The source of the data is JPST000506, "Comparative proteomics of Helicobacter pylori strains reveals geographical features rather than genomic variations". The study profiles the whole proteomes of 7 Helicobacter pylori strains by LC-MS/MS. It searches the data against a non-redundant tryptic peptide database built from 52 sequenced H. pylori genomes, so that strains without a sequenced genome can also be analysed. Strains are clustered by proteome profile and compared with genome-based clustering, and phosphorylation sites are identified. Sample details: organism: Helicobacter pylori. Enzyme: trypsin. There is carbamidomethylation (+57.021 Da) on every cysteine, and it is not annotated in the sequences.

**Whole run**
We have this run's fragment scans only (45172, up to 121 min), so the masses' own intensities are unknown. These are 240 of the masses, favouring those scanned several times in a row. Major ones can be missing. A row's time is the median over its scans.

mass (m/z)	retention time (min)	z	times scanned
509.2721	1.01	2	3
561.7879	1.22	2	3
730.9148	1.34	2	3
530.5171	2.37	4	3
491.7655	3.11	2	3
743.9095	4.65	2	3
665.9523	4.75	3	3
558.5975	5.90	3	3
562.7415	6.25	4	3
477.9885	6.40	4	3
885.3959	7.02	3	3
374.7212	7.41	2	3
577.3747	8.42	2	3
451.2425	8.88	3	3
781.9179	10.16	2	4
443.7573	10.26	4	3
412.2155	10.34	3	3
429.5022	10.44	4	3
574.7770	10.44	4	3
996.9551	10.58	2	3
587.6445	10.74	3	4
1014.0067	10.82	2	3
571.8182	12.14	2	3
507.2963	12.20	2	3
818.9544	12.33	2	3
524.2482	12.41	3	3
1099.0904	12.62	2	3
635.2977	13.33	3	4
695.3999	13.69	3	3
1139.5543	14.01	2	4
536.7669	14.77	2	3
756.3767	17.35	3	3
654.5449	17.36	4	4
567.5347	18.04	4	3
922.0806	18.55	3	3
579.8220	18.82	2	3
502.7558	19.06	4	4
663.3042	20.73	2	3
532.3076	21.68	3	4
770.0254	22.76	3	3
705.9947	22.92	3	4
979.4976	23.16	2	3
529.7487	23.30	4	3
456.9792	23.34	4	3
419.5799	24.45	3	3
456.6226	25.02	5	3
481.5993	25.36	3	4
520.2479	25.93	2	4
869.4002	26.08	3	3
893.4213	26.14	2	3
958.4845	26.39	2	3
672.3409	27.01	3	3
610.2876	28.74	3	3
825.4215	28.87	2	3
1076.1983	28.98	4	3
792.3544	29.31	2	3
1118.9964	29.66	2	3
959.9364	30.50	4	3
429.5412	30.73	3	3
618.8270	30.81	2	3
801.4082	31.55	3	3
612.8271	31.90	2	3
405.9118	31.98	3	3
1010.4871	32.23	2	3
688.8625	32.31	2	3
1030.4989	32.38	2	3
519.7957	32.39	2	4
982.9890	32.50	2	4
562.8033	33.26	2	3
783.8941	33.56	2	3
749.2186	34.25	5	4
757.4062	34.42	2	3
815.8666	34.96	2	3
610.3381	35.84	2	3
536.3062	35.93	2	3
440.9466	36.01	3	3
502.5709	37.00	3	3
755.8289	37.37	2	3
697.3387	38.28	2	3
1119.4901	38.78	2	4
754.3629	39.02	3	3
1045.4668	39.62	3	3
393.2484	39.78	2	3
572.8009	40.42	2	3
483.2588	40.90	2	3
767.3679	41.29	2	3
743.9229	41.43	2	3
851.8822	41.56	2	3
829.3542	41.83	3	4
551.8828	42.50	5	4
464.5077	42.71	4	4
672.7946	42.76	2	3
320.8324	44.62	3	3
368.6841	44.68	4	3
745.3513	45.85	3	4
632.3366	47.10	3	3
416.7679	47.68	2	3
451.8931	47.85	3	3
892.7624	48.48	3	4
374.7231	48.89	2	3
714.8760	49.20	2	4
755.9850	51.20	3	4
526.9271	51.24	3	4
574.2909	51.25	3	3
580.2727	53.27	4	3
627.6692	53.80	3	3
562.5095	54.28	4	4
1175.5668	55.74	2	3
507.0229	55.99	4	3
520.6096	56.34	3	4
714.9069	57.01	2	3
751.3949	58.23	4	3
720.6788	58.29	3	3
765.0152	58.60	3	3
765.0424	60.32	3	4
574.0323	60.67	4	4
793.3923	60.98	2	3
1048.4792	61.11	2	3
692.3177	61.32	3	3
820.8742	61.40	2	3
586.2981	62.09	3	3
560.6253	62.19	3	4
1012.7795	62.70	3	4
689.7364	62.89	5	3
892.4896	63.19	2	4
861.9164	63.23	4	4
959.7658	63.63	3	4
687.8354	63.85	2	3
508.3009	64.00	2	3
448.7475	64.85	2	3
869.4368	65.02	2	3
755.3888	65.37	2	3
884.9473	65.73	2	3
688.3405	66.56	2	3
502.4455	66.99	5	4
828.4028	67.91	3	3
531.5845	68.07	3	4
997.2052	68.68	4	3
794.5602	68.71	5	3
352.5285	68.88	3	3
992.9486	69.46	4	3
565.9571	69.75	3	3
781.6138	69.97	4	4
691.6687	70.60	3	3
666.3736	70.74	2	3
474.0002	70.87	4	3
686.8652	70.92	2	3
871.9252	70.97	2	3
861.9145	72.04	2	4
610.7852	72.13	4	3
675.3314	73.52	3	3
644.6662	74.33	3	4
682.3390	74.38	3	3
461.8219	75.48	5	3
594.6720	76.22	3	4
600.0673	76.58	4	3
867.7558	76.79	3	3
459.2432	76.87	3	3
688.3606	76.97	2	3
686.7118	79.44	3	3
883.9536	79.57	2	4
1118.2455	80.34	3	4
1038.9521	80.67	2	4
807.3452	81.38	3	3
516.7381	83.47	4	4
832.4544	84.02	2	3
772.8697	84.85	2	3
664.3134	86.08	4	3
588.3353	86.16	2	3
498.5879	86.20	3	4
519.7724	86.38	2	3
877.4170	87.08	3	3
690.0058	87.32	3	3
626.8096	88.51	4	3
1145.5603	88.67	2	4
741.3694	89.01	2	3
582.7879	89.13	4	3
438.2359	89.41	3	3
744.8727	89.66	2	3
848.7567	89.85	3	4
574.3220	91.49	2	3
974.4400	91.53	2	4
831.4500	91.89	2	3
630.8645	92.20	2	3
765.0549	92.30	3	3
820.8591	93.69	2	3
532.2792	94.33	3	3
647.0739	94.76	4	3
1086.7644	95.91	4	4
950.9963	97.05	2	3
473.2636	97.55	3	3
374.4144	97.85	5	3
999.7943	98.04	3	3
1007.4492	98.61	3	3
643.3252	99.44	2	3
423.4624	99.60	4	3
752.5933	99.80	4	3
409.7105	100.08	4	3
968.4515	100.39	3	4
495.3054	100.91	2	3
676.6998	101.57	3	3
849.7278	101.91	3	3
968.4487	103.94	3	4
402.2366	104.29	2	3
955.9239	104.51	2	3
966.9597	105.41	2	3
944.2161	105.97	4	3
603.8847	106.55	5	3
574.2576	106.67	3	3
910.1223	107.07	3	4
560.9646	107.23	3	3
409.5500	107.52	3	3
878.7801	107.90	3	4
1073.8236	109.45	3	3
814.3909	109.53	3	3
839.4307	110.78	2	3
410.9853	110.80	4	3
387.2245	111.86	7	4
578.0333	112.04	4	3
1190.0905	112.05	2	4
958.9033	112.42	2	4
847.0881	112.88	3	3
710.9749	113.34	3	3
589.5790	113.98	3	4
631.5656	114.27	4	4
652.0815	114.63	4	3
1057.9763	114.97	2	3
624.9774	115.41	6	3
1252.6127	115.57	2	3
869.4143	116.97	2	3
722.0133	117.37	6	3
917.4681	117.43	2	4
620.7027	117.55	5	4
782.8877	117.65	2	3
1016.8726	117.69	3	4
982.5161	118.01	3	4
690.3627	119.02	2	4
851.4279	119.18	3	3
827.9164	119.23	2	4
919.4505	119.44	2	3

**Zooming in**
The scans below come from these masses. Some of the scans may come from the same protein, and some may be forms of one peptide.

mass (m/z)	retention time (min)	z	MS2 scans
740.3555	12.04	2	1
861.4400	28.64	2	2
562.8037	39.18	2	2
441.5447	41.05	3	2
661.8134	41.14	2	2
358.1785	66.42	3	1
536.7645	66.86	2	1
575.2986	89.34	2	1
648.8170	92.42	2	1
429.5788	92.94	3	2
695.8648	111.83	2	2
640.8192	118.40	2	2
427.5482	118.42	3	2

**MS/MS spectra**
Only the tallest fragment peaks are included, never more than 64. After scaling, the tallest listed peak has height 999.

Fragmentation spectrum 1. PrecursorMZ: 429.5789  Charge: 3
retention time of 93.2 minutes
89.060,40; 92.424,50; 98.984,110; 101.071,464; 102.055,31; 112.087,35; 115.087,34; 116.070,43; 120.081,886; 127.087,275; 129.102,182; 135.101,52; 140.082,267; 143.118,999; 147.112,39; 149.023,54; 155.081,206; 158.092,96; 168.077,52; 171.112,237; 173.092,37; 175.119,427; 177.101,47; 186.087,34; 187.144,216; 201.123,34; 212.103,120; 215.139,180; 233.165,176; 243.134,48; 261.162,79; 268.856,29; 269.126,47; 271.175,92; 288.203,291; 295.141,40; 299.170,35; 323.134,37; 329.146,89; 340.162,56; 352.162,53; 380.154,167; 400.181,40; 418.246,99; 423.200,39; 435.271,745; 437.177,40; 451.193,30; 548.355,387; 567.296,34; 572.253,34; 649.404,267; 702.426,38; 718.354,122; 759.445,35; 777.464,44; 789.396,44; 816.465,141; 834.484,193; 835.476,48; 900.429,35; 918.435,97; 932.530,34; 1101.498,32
Possible identities: {"GLQGPGGATLFLR": 0.99}
Interpreted peaks: 143.118 a2, 120.081 imm F, 435.271 y3, 101.071 imm Q, 175.119 y1, 548.355 y4, 288.203 y2, 127.087 int(GP-CO), 649.404 y5, 171.112 b2, 187.144 int(TL-CO), 155.081 int(GP), 834.484 y8, 215.139 int(TL), 233.165 int(LF-CO), 816.465 y8-H2O, 212.103 int(GPG), 418.246 y3-NH3, 158.092 y1-NH3, 271.175 a3, 261.162 int(LF), 340.162 int(QGPG), 269.126 int(GPGG), 777.464 y7, 702.426 y6-H2O, 173.092 int(AT), 299.170 b3, 112.087 imm R-NH3, 759.445 y7-H2O, 186.087 int(QG)

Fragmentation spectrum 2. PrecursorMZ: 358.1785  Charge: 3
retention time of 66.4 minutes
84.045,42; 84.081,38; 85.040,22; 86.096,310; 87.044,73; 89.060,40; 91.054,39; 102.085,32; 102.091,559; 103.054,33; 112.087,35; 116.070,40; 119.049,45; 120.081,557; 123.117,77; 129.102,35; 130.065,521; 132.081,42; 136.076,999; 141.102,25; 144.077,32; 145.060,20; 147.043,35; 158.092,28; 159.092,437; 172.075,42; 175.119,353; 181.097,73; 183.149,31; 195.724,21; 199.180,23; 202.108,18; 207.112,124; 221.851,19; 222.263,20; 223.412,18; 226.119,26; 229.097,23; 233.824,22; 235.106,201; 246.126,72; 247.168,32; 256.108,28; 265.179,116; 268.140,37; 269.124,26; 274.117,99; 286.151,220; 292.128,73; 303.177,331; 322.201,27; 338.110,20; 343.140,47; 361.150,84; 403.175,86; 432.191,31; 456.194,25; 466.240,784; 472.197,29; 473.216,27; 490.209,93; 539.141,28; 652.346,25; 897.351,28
Possible identities: {"FSWSVYQR": 0.99}
Interpreted peaks: 136.076 imm Y, 466.240 y3, 120.081 imm F, 159.092 imm W, 175.119 y1, 303.177 y2, 286.151 y2-NH3, 235.106 b2, 207.112 a2, 274.117 int(SW), 490.209 b4-H2O, 403.175 b3-H2O, 361.150 int(SWS), 292.128 int(YQ), 246.126 int(SW-CO), 343.140 int(SWS-H2O), 84.045 imm Q-NH3, 112.087 imm R-NH3, 158.092 y1-NH3, 256.108 int(SW-H2O), 652.346 y5

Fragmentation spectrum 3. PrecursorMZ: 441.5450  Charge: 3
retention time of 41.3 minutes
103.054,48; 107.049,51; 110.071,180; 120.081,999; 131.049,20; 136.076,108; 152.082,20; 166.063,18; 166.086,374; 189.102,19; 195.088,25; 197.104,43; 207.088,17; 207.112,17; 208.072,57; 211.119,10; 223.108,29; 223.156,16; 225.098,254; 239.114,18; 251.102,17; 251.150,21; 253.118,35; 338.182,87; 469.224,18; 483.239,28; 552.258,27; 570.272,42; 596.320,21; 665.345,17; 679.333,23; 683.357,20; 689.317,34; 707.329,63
Possible identities: {"SHLMTHISYSF": 0.99}
Interpreted peaks: 120.081 imm F, 166.086 y1, 225.098 b2, 110.071 imm H, 136.076 imm Y, 338.182 b3, 707.329 b6, 197.104 a2, 570.272 b5, 253.118 y2, 689.317 b6-H2O, 223.108 int(SY-CO), 483.239 int(HLMT), 552.258 b5-H2O, 679.333 a6, 251.150 int(HL), 469.224 b4, 239.114 int(TH), 251.102 int(SY), 207.088 b2-H2O, 223.156 int(HL-CO), 211.119 int(TH-CO)

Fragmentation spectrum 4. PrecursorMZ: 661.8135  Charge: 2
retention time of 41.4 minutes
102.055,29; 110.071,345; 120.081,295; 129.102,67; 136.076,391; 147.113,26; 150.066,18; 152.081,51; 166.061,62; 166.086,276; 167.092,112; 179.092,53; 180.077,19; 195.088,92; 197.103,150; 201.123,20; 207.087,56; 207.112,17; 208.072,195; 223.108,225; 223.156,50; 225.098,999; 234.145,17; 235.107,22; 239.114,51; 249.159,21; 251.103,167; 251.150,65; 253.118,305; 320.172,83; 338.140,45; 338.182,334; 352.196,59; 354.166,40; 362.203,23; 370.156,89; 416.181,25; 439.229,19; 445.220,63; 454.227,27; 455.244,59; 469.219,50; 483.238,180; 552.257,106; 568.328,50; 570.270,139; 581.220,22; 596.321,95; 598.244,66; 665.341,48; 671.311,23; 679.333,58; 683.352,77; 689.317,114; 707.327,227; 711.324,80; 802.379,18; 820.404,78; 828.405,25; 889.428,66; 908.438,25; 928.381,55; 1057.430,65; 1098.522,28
Same neutral mass as scan 3, in a different charge state and at about the same time. The peaks in common include scan 3's b2, b3, b4, b5, b6, y1 and y2.
Possible identities: {"SHLMTHISYSF": 0.99}
Interpreted peaks: 225.098 b2, 136.076 imm Y, 110.071 imm H, 338.182 b3, 253.118 y2, 120.081 imm F, 166.086 y1, 707.327 b6, 223.108 int(SY-CO), 483.238 int(HLMT), 251.103 int(SY), 197.103 a2, 570.270 b5, 689.317 b6-H2O, 552.257 b5-H2O, 370.156 int(MTH), 320.172 b3-H2O, 820.404 b7, 889.428 b8-H2O, 251.150 int(HL), 445.220 b8-H2O²⁺, 352.196 int(THI), 679.333 a6, 207.087 b2-H2O, 239.114 int(TH), 469.219 b4, 223.156 int(HL-CO), 354.166 b6²⁺, 1098.522 y9, 454.227 b8²⁺, 416.181 y3, 235.107 y2-H2O, 201.123 int(IS), 439.229 int(THIS)

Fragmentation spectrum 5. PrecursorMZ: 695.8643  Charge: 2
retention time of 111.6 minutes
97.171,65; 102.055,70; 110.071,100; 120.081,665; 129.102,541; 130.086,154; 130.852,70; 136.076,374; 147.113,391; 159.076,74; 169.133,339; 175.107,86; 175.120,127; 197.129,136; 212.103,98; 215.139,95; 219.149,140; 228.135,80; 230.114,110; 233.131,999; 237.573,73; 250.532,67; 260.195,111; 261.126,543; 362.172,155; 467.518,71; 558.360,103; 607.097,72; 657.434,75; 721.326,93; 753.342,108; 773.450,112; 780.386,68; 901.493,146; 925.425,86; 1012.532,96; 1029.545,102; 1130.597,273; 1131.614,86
Possible identities: {"M[+15.9949]LTQEDVLNALK": 0.99}
Interpreted peaks: 233.131 a2, 261.126 b2, 129.102 y1-H2O, 147.113 y1, 1130.597 y10, 362.172 b3, 130.086 y1-NH3, 901.493 y8, 197.129 b2-CH4SO, 260.195 y2, 230.114 int(TQ), 558.360 y5, 1029.545 y9, 212.103 int(TQ-H2O), 1012.532 y9-NH3, 215.139 int(LT), 228.135 int(LN), 657.434 y6, 102.055 imm E

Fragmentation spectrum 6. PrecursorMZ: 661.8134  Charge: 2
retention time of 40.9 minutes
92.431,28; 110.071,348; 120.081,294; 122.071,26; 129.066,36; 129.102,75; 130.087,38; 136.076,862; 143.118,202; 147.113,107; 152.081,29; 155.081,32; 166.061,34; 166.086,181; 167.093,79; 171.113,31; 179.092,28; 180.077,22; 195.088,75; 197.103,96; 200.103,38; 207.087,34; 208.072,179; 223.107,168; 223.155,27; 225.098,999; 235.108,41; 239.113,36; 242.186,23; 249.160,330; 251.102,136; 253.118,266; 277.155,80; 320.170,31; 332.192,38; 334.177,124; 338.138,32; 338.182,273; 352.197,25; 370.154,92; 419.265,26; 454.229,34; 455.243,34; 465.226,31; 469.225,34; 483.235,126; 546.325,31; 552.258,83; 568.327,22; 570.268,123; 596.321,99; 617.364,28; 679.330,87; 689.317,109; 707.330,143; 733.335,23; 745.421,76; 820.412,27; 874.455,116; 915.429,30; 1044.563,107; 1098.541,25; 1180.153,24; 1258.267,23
The same precursor as scan 4. Shared peaks include that scan's b3, b4, b5, b6, b7, b8²⁺, y1 and y2.
Possible identities: {"SHLMTHISYSF": 0.99}
Interpreted peaks: 225.098 b2, 136.076 imm Y, 110.071 imm H, 120.081 imm F, 338.182 b3, 253.118 y2, 166.086 y1, 223.107 int(SY-CO), 707.330 b6, 251.102 int(SY), 483.235 int(HLMT), 570.268 b5, 689.317 b6-H2O, 197.103 a2, 370.154 int(MTH), 679.330 a6, 552.258 b5-H2O, 235.108 y2-H2O, 239.113 int(TH), 207.087 b2-H2O, 469.225 b4, 454.229 b8²⁺, 320.170 b3-H2O, 820.412 b7, 352.197 int(THI)
Further peaks fit a co-eluting peptide: YLGIEQATLNAK, 2+, precursor 660.86. Ions: 147.113 y1, 277.155 b2, 332.192 y3, 334.177 b3, 546.325 y5, 617.364 y6, 745.421 y7, 1044.563 y10

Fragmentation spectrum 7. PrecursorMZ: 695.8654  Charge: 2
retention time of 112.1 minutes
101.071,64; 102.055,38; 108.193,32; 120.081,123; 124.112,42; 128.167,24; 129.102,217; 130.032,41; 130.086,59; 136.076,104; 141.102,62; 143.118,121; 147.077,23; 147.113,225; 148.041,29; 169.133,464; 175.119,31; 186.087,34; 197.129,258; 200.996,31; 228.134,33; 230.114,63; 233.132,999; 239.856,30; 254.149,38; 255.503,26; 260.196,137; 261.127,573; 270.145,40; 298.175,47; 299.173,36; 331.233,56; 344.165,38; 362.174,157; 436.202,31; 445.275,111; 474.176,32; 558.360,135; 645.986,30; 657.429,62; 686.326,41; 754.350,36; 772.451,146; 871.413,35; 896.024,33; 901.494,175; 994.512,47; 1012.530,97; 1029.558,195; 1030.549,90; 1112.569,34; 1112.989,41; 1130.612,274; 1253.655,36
Same precursor as scan 5. The peaks in common include scan 5's b3, y1, y2, y5, y6, y8, y9 and y10.
Possible identities: {"M[+15.9949]LTQEDVLNALK": 0.99}
Interpreted peaks: 233.132 a2, 261.127 b2, 1130.612 y10, 197.129 b2-CH4SO, 147.113 y1, 129.102 y1-H2O, 1029.558 y9, 901.494 y8, 362.174 b3, 772.451 y7, 260.196 y2, 558.360 y5, 445.275 y4, 1012.530 y9-NH3, 101.071 imm Q, 230.114 int(TQ), 657.429 y6, 130.086 y1-NH3, 331.233 y3, 298.175 b3-CH4SO, 344.165 b3-H2O, 102.055 imm E, 299.173 int(LNA), 186.087 int(NA), 228.134 int(LN)

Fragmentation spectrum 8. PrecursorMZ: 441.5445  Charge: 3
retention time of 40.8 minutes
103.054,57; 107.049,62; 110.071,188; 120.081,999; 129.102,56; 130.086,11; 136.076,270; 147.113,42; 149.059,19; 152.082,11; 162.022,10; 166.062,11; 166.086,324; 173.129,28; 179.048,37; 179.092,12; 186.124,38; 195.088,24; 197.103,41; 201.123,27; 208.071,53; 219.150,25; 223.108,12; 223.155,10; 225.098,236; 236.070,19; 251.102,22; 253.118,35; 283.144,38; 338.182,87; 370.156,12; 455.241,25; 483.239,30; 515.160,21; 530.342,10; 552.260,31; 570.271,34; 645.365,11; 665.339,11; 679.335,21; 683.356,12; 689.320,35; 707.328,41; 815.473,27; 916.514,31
The same neutral mass as scan 6, in a different charge state and at about the same time. Shared peaks include that scan's b2, b3, b5, b6, y1 and y2.
Possible identities: {"SHLMTHISYSF": 0.99}
Interpreted peaks: 120.081 imm F, 166.086 y1, 136.076 imm Y, 225.098 b2, 110.071 imm H, 338.182 b3, 197.103 a2, 707.328 b6, 253.118 y2, 689.320 b6-H2O, 570.271 b5, 552.260 b5-H2O, 483.239 int(HLMT), 173.129 int(IS-CO), 201.123 int(IS), 251.102 int(SY), 679.335 a6, 223.108 int(SY-CO), 370.156 int(MTH)

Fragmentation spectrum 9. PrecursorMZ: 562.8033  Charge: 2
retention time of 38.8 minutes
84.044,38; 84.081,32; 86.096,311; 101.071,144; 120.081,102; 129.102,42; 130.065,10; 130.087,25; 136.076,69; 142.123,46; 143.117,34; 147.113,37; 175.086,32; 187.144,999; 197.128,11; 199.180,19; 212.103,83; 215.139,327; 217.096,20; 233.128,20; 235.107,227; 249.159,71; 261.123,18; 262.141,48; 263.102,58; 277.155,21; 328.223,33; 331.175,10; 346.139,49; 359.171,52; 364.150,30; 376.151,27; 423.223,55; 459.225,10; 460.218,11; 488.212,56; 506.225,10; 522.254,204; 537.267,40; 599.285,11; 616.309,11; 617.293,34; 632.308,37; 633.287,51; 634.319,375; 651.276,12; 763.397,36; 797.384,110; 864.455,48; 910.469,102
Possible identities: {"TIIYPNFEK": 0.99}
Interpreted peaks: 187.144 a2, 634.319 y5, 215.139 b2, 86.096 imm L/I, 797.384 y6, 120.081 imm F, 910.469 y7, 212.103 int(PN), 249.159 int(IY-CO), 136.076 imm Y, 488.212 int(PNFE), 423.223 y3, 359.171 int(PNF), 129.102 y1-H2O, 537.267 y4, 84.044 imm E-H2O, 147.113 y1, 617.293 y5-NH3, 328.223 b3, 84.081 imm K-NH3, 130.087 y1-NH3, 277.155 int(IY), 233.128 int(YP-CO), 261.123 int(YP), 616.309 y5-H2O, 197.128 b2-H2O

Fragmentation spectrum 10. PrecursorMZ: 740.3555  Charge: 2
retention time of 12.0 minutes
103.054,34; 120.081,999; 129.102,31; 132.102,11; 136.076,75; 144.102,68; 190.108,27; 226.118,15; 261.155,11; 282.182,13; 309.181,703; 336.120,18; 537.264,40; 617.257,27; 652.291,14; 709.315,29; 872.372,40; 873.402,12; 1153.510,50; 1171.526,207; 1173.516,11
Possible identities: no confident match

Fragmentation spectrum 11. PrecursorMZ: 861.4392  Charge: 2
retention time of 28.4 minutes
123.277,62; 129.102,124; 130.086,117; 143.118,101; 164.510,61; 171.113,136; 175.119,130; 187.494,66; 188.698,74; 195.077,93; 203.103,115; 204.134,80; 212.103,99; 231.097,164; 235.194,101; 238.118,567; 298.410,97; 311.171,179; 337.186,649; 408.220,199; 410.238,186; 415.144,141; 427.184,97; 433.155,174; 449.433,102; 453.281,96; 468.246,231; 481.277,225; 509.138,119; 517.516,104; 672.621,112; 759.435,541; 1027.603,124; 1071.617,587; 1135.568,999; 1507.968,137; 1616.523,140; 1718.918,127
Possible identities: not identified

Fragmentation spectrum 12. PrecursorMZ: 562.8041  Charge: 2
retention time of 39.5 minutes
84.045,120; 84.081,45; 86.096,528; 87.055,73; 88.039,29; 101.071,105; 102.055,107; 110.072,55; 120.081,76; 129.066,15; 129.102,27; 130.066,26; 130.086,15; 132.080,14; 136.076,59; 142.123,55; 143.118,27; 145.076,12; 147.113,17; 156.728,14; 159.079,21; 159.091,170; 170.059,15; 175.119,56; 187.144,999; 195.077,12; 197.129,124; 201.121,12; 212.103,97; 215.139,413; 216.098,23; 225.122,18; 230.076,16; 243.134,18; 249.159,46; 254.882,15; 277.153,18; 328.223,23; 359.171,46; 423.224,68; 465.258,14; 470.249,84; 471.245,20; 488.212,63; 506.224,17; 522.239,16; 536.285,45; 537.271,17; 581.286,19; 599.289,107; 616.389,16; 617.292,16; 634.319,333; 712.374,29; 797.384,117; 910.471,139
The same precursor as scan 9. Recurring here: that scan's b2, b3, y1, y3, y4, y5, y6 and y7.
Possible identities: {"TIIYPNFEK": 0.99}
Interpreted peaks: 187.144 a2, 86.096 imm L/I, 215.139 b2, 634.319 y5, 910.471 y7, 197.129 b2-H2O, 84.045 imm E-H2O, 797.384 y6, 102.055 imm E, 212.103 int(PN), 120.081 imm F, 87.055 imm N, 423.224 y3, 488.212 int(PNFE), 136.076 imm Y, 359.171 int(PNF), 249.159 int(IY-CO), 84.081 imm K-NH3, 129.102 y1-H2O, 328.223 b3, 277.153 int(IY), 537.271 y4, 147.113 y1, 522.239 int(YPNF), 617.292 y5-NH3, 130.086 y1-NH3

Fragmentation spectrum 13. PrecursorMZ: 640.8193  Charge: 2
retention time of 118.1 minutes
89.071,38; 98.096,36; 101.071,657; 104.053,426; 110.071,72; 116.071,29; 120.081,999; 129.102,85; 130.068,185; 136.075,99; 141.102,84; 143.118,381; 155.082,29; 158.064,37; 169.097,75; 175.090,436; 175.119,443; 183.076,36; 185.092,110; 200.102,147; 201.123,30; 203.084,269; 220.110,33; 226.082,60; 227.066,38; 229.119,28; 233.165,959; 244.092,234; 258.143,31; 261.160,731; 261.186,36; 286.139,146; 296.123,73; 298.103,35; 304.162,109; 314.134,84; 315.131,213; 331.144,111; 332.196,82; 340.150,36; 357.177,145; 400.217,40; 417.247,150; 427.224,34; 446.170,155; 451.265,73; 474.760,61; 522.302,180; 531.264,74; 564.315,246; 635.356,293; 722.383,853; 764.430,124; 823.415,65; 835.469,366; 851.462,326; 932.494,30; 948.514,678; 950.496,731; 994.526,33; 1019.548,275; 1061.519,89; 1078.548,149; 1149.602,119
Possible identities: {"MAQDLSAFLER": 0.99}
Interpreted peaks: 120.081 imm F, 722.383 y6, 950.496 y8, 101.071 imm Q, 175.119 y1, 175.090 a2, 104.053 imm M, 835.469 y7, 635.356 y5, 203.084 b2, 564.315 y4, 244.092 int(QD), 315.131 int(AQD), 446.170 b4, 417.247 y3, 1078.548 y9, 200.102 int(AQ), 357.177 int(QDL), 1149.602 y10, 331.144 b3, 304.162 y2, 1061.519 y9-NH3, 531.264 y9-NH3²⁺, 400.217 y3-NH3, 932.494 y8-H2O, 201.123 int(LS), 229.119 int(DL)
Further peaks fit a co-eluting peptide: FLAPSEIAYLR, 2+, precursor 640.36. Ions: 261.160 b2, 332.196 b3, 451.265 y3, 522.302 y4, 764.430 y6, 851.462 y7, 948.514 y8, 1019.548 y9

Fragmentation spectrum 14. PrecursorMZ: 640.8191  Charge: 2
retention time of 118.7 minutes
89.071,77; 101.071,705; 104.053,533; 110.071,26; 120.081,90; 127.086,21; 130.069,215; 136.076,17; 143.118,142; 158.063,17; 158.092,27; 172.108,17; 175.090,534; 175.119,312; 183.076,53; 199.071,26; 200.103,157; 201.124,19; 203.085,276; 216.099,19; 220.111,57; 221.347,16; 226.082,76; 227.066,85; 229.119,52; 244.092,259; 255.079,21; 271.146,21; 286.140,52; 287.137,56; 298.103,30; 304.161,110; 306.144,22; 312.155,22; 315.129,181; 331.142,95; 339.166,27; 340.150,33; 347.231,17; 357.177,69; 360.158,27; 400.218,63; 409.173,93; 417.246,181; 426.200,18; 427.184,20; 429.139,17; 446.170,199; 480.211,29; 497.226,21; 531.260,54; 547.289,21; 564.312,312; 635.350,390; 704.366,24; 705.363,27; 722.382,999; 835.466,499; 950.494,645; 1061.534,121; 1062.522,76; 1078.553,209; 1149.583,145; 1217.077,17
Same precursor as scan 13. Recurring here: that scan's y3, y4, y5, y6, y7, y8, y9 and y10.
Possible identities: {"MAQDLSAFLER": 0.99}
Interpreted peaks: 722.382 y6, 101.071 imm Q, 950.494 y8, 175.090 a2, 104.053 imm M, 835.466 y7, 635.350 y5, 564.312 y4, 175.119 y1, 203.085 b2, 244.092 int(QD), 1078.553 y9, 446.170 b4, 315.129 int(AQD), 417.246 y3, 200.103 int(AQ), 1149.583 y10, 1061.534 y9-NH3, 304.161 y2, 331.142 b3, 120.081 imm F, 357.177 int(QDL), 400.218 y3-NH3, 287.137 y2-NH3, 229.119 int(DL), 705.363 y6-NH3, 158.092 y1-NH3, 704.366 y6-H2O, 306.144 int(SAF), 547.289 y4-NH3, 216.099 int(QD-CO), 201.124 int(LS), 172.108 int(AQ-CO), 429.139 b4-NH3

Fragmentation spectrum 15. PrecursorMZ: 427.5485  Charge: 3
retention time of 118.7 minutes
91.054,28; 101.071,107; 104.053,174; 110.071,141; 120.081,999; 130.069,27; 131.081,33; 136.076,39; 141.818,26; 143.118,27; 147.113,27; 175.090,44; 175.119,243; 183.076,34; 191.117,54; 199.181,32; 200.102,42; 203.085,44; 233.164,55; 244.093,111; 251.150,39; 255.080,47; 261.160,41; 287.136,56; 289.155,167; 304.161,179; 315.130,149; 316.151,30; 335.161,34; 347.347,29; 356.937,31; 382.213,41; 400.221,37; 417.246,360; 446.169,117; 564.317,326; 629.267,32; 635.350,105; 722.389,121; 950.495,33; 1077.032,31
The same neutral mass as scan 14, in a different charge state and at about the same time. Recurring here: scan 14's b4, y1, y2, y3, y4, y5, y6 and y8.
Possible identities: {"MAQDLSAFLER": 0.99}
Interpreted peaks: 120.081 imm F, 417.246 y3, 564.317 y4, 175.119 y1, 304.161 y2, 104.053 imm M, 315.130 int(AQD), 722.389 y6, 446.169 b4, 244.093 int(QD), 101.071 imm Q, 635.350 y5, 287.136 y2-NH3, 233.164 int(FL-CO), 203.085 b2, 175.090 a2, 200.102 int(AQ), 261.160 int(FL), 400.221 y3-NH3, 950.495 y8, 629.267 b6-NH3, 316.151 int(DLS)

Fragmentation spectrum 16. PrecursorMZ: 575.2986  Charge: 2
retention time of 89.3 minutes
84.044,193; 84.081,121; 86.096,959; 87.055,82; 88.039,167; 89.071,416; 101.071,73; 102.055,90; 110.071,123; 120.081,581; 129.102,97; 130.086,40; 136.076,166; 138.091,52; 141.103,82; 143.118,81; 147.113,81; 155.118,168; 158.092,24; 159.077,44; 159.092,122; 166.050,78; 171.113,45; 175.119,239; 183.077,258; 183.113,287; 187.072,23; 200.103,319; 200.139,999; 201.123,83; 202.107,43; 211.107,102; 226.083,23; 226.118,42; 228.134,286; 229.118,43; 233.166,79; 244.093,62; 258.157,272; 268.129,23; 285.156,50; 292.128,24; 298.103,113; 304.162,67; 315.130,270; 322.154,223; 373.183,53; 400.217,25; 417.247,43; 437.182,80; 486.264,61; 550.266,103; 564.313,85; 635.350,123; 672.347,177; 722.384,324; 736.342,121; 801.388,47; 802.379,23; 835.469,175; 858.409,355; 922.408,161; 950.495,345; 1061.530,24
Against scan 14, this peptide measures about 131.04 Da lighter. Shared peaks include that scan's y1, y2, y3, y4, y5, y6, y7 and y8. Moved by the same mass: scan 14's b3 to 200.103 (b2 here), b4 to 315.130 (b3 here).
Possible identities: {"AQDLSAFLER": 0.99}
Interpreted peaks: 86.096 imm L/I, 120.081 imm F, 950.495 y8, 722.384 y6, 200.103 b2, 315.130 b3, 183.077 b2-NH3, 175.119 y1, 84.044 imm E-H2O, 835.469 y7, 88.039 imm D, 635.350 y5, 298.103 b3-NH3, 102.055 imm E, 564.313 y4, 101.071 imm Q, 304.162 y2, 417.247 y3, 400.217 y3-NH3, 158.092 y1-NH3, 1061.530 y9-NH3

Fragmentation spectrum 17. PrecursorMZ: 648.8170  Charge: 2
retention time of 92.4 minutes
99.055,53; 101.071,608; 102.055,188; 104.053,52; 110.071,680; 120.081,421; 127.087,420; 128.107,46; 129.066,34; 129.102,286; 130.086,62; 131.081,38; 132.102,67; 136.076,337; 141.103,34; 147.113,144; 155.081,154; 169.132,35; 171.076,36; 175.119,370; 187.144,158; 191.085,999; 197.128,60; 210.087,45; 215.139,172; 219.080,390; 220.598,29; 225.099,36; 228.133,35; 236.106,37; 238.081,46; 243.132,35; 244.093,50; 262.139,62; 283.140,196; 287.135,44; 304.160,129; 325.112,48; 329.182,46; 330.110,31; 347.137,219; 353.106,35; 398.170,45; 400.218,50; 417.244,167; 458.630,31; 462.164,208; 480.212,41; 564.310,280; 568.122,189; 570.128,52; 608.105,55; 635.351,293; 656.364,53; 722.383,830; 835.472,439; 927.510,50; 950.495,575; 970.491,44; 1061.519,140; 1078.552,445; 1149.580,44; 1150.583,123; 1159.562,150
Relative to scan 13, this peptide measures about 16.00 Da heavier. Recurring here: that scan's y3, y4, y5, y6, y7, y8, y9 and y10. Moved by the same mass: that scan's b2 to 219.080, b3 to 347.137, b4 to 462.164.
Possible identities: {"M[+15.9949]AQDLSAFLER": 0.99}
Interpreted peaks: 191.085 a2, 722.383 y6, 101.071 imm Q, 950.495 y8, 1078.552 y9, 835.472 y7, 120.081 imm F, 219.080 b2, 175.119 y1, 635.351 y5, 564.310 y4, 347.137 b3, 462.164 b4, 283.140 b3-CH4SO, 102.055 imm E, 215.139 int(LE-CO), 417.244 y3, 155.081 b2-CH4SO, 1061.519 y9-NH3, 304.160 y2, 104.053 imm M, 400.218 y3-NH3, 244.093 int(QD), 287.135 y2-NH3, 1149.580 y10, 243.132 int(LE), 330.110 b3-NH3

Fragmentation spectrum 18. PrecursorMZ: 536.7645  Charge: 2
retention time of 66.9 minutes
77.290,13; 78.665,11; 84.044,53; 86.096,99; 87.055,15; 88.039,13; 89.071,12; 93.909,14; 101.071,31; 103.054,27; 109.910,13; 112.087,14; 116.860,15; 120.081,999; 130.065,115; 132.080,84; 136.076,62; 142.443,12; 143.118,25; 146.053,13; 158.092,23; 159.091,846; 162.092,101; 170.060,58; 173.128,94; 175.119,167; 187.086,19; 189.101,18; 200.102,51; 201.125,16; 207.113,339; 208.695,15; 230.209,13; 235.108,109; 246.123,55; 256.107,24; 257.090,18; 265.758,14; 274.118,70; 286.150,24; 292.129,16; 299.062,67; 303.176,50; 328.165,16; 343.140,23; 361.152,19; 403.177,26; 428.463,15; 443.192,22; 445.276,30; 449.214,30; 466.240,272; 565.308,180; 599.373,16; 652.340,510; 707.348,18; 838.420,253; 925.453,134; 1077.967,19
The same neutral mass as scan 2, at another charge and at about the same time. The peaks in common include scan 2's b2, y1, y2, y3 and y5.
Possible identities: {"FSWSVYQR": 0.99}
Interpreted peaks: 120.081 imm F, 159.091 imm W, 652.340 y5, 207.113 a2, 466.240 y3, 838.420 y6, 565.308 y4, 175.119 y1, 925.453 y7, 235.108 b2, 274.118 int(SW), 136.076 imm Y, 246.123 int(SW-CO), 84.044 imm Q-NH3, 303.176 y2, 101.071 imm Q, 449.214 y3-NH3, 403.177 b3-H2O, 256.107 int(SW-H2O), 286.150 y2-NH3, 343.140 int(SWS-H2O), 158.092 y1-NH3, 361.152 int(SWS), 292.129 int(YQ), 112.087 imm R-NH3

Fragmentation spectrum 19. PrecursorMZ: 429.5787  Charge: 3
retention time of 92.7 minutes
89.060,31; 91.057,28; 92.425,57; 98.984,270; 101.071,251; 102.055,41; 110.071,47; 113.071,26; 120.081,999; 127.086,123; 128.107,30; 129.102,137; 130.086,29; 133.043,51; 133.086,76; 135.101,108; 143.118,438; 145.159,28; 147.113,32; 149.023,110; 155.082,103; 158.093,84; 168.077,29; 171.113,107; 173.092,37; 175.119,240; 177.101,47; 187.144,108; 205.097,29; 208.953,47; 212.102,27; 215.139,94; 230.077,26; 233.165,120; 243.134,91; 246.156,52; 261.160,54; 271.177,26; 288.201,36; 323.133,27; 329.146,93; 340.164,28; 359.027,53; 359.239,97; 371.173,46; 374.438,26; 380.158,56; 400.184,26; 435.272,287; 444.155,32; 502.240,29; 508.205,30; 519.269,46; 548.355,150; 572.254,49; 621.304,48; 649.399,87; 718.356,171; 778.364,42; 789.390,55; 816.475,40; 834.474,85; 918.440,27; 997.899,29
The same precursor as scan 1. The peaks in common include scan 1's b2, y1, y2, y3, y4, y5 and y8.
Possible identities: {"GLQGPGGATLFLR": 0.99}
Interpreted peaks: 120.081 imm F, 143.118 a2, 435.272 y3, 101.071 imm Q, 175.119 y1, 548.355 y4, 127.086 int(GP-CO), 233.165 int(LF-CO), 187.144 int(TL-CO), 171.113 b2, 155.082 int(GP), 215.139 int(TL), 649.399 y5, 834.474 y8, 158.093 y1-NH3, 261.160 int(LF), 621.304 b8-NH3, 816.475 y8-H2O, 173.092 int(AT), 288.201 y2, 340.164 int(QGPG), 212.102 int(GPG), 271.177 a3

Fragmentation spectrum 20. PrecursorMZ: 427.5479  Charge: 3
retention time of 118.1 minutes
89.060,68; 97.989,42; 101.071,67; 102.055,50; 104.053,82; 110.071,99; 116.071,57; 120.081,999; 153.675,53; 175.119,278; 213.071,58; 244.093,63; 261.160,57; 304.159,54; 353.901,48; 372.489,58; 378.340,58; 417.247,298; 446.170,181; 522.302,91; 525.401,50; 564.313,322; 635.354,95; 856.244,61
The same neutral mass as scan 14, in a different charge state. Shared peaks include that scan's b4, y1, y2, y3, y4 and y5.
Possible identities: {"MAQDLSAFLER": 0.99}
Interpreted peaks: 120.081 imm F, 564.313 y4, 417.247 y3, 175.119 y1, 446.170 b4, 635.354 y5, 104.053 imm M, 101.071 imm Q, 244.093 int(QD), 261.160 int(FL), 304.159 y2, 102.055 imm E

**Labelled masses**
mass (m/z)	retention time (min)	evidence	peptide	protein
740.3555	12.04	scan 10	unknown	-
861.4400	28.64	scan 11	unknown	-
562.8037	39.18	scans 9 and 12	TIIYPNFEK	mrp
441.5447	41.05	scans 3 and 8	SHLMTHISYSF	hofC
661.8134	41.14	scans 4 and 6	SHLMTHISYSF	hofC
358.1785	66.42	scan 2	FSWSVYQR	hofC
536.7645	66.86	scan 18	FSWSVYQR	hofC
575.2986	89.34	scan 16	AQDLSAFLER	mrp
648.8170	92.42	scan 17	M[+15.9949]AQDLSAFLER	mrp
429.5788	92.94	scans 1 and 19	GLQGPGGATLFLR	hofC
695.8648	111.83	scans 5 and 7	M[+15.9949]LTQEDVLNALK	mrp
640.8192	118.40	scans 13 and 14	MAQDLSAFLER	mrp
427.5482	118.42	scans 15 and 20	MAQDLSAFLER	mrp

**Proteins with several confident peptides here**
- Scans 1, 2, 3, 4, 6, 8, 18 and 19: 3 peptides of Outer membrane beta-barrel protein HofC (hofC, A0A0T6M6C4). These scans cover residues 339-351, 425-432 and 518-528 of its 528 residues.
- Scans 5, 7, 9, 12, 13, 14, 15, 16, 17 and 20: 4 peptides of Iron-sulfur cluster carrier protein (mrp, O24999). These scans cover residues 1-21 and 336-346 of its 368 residues.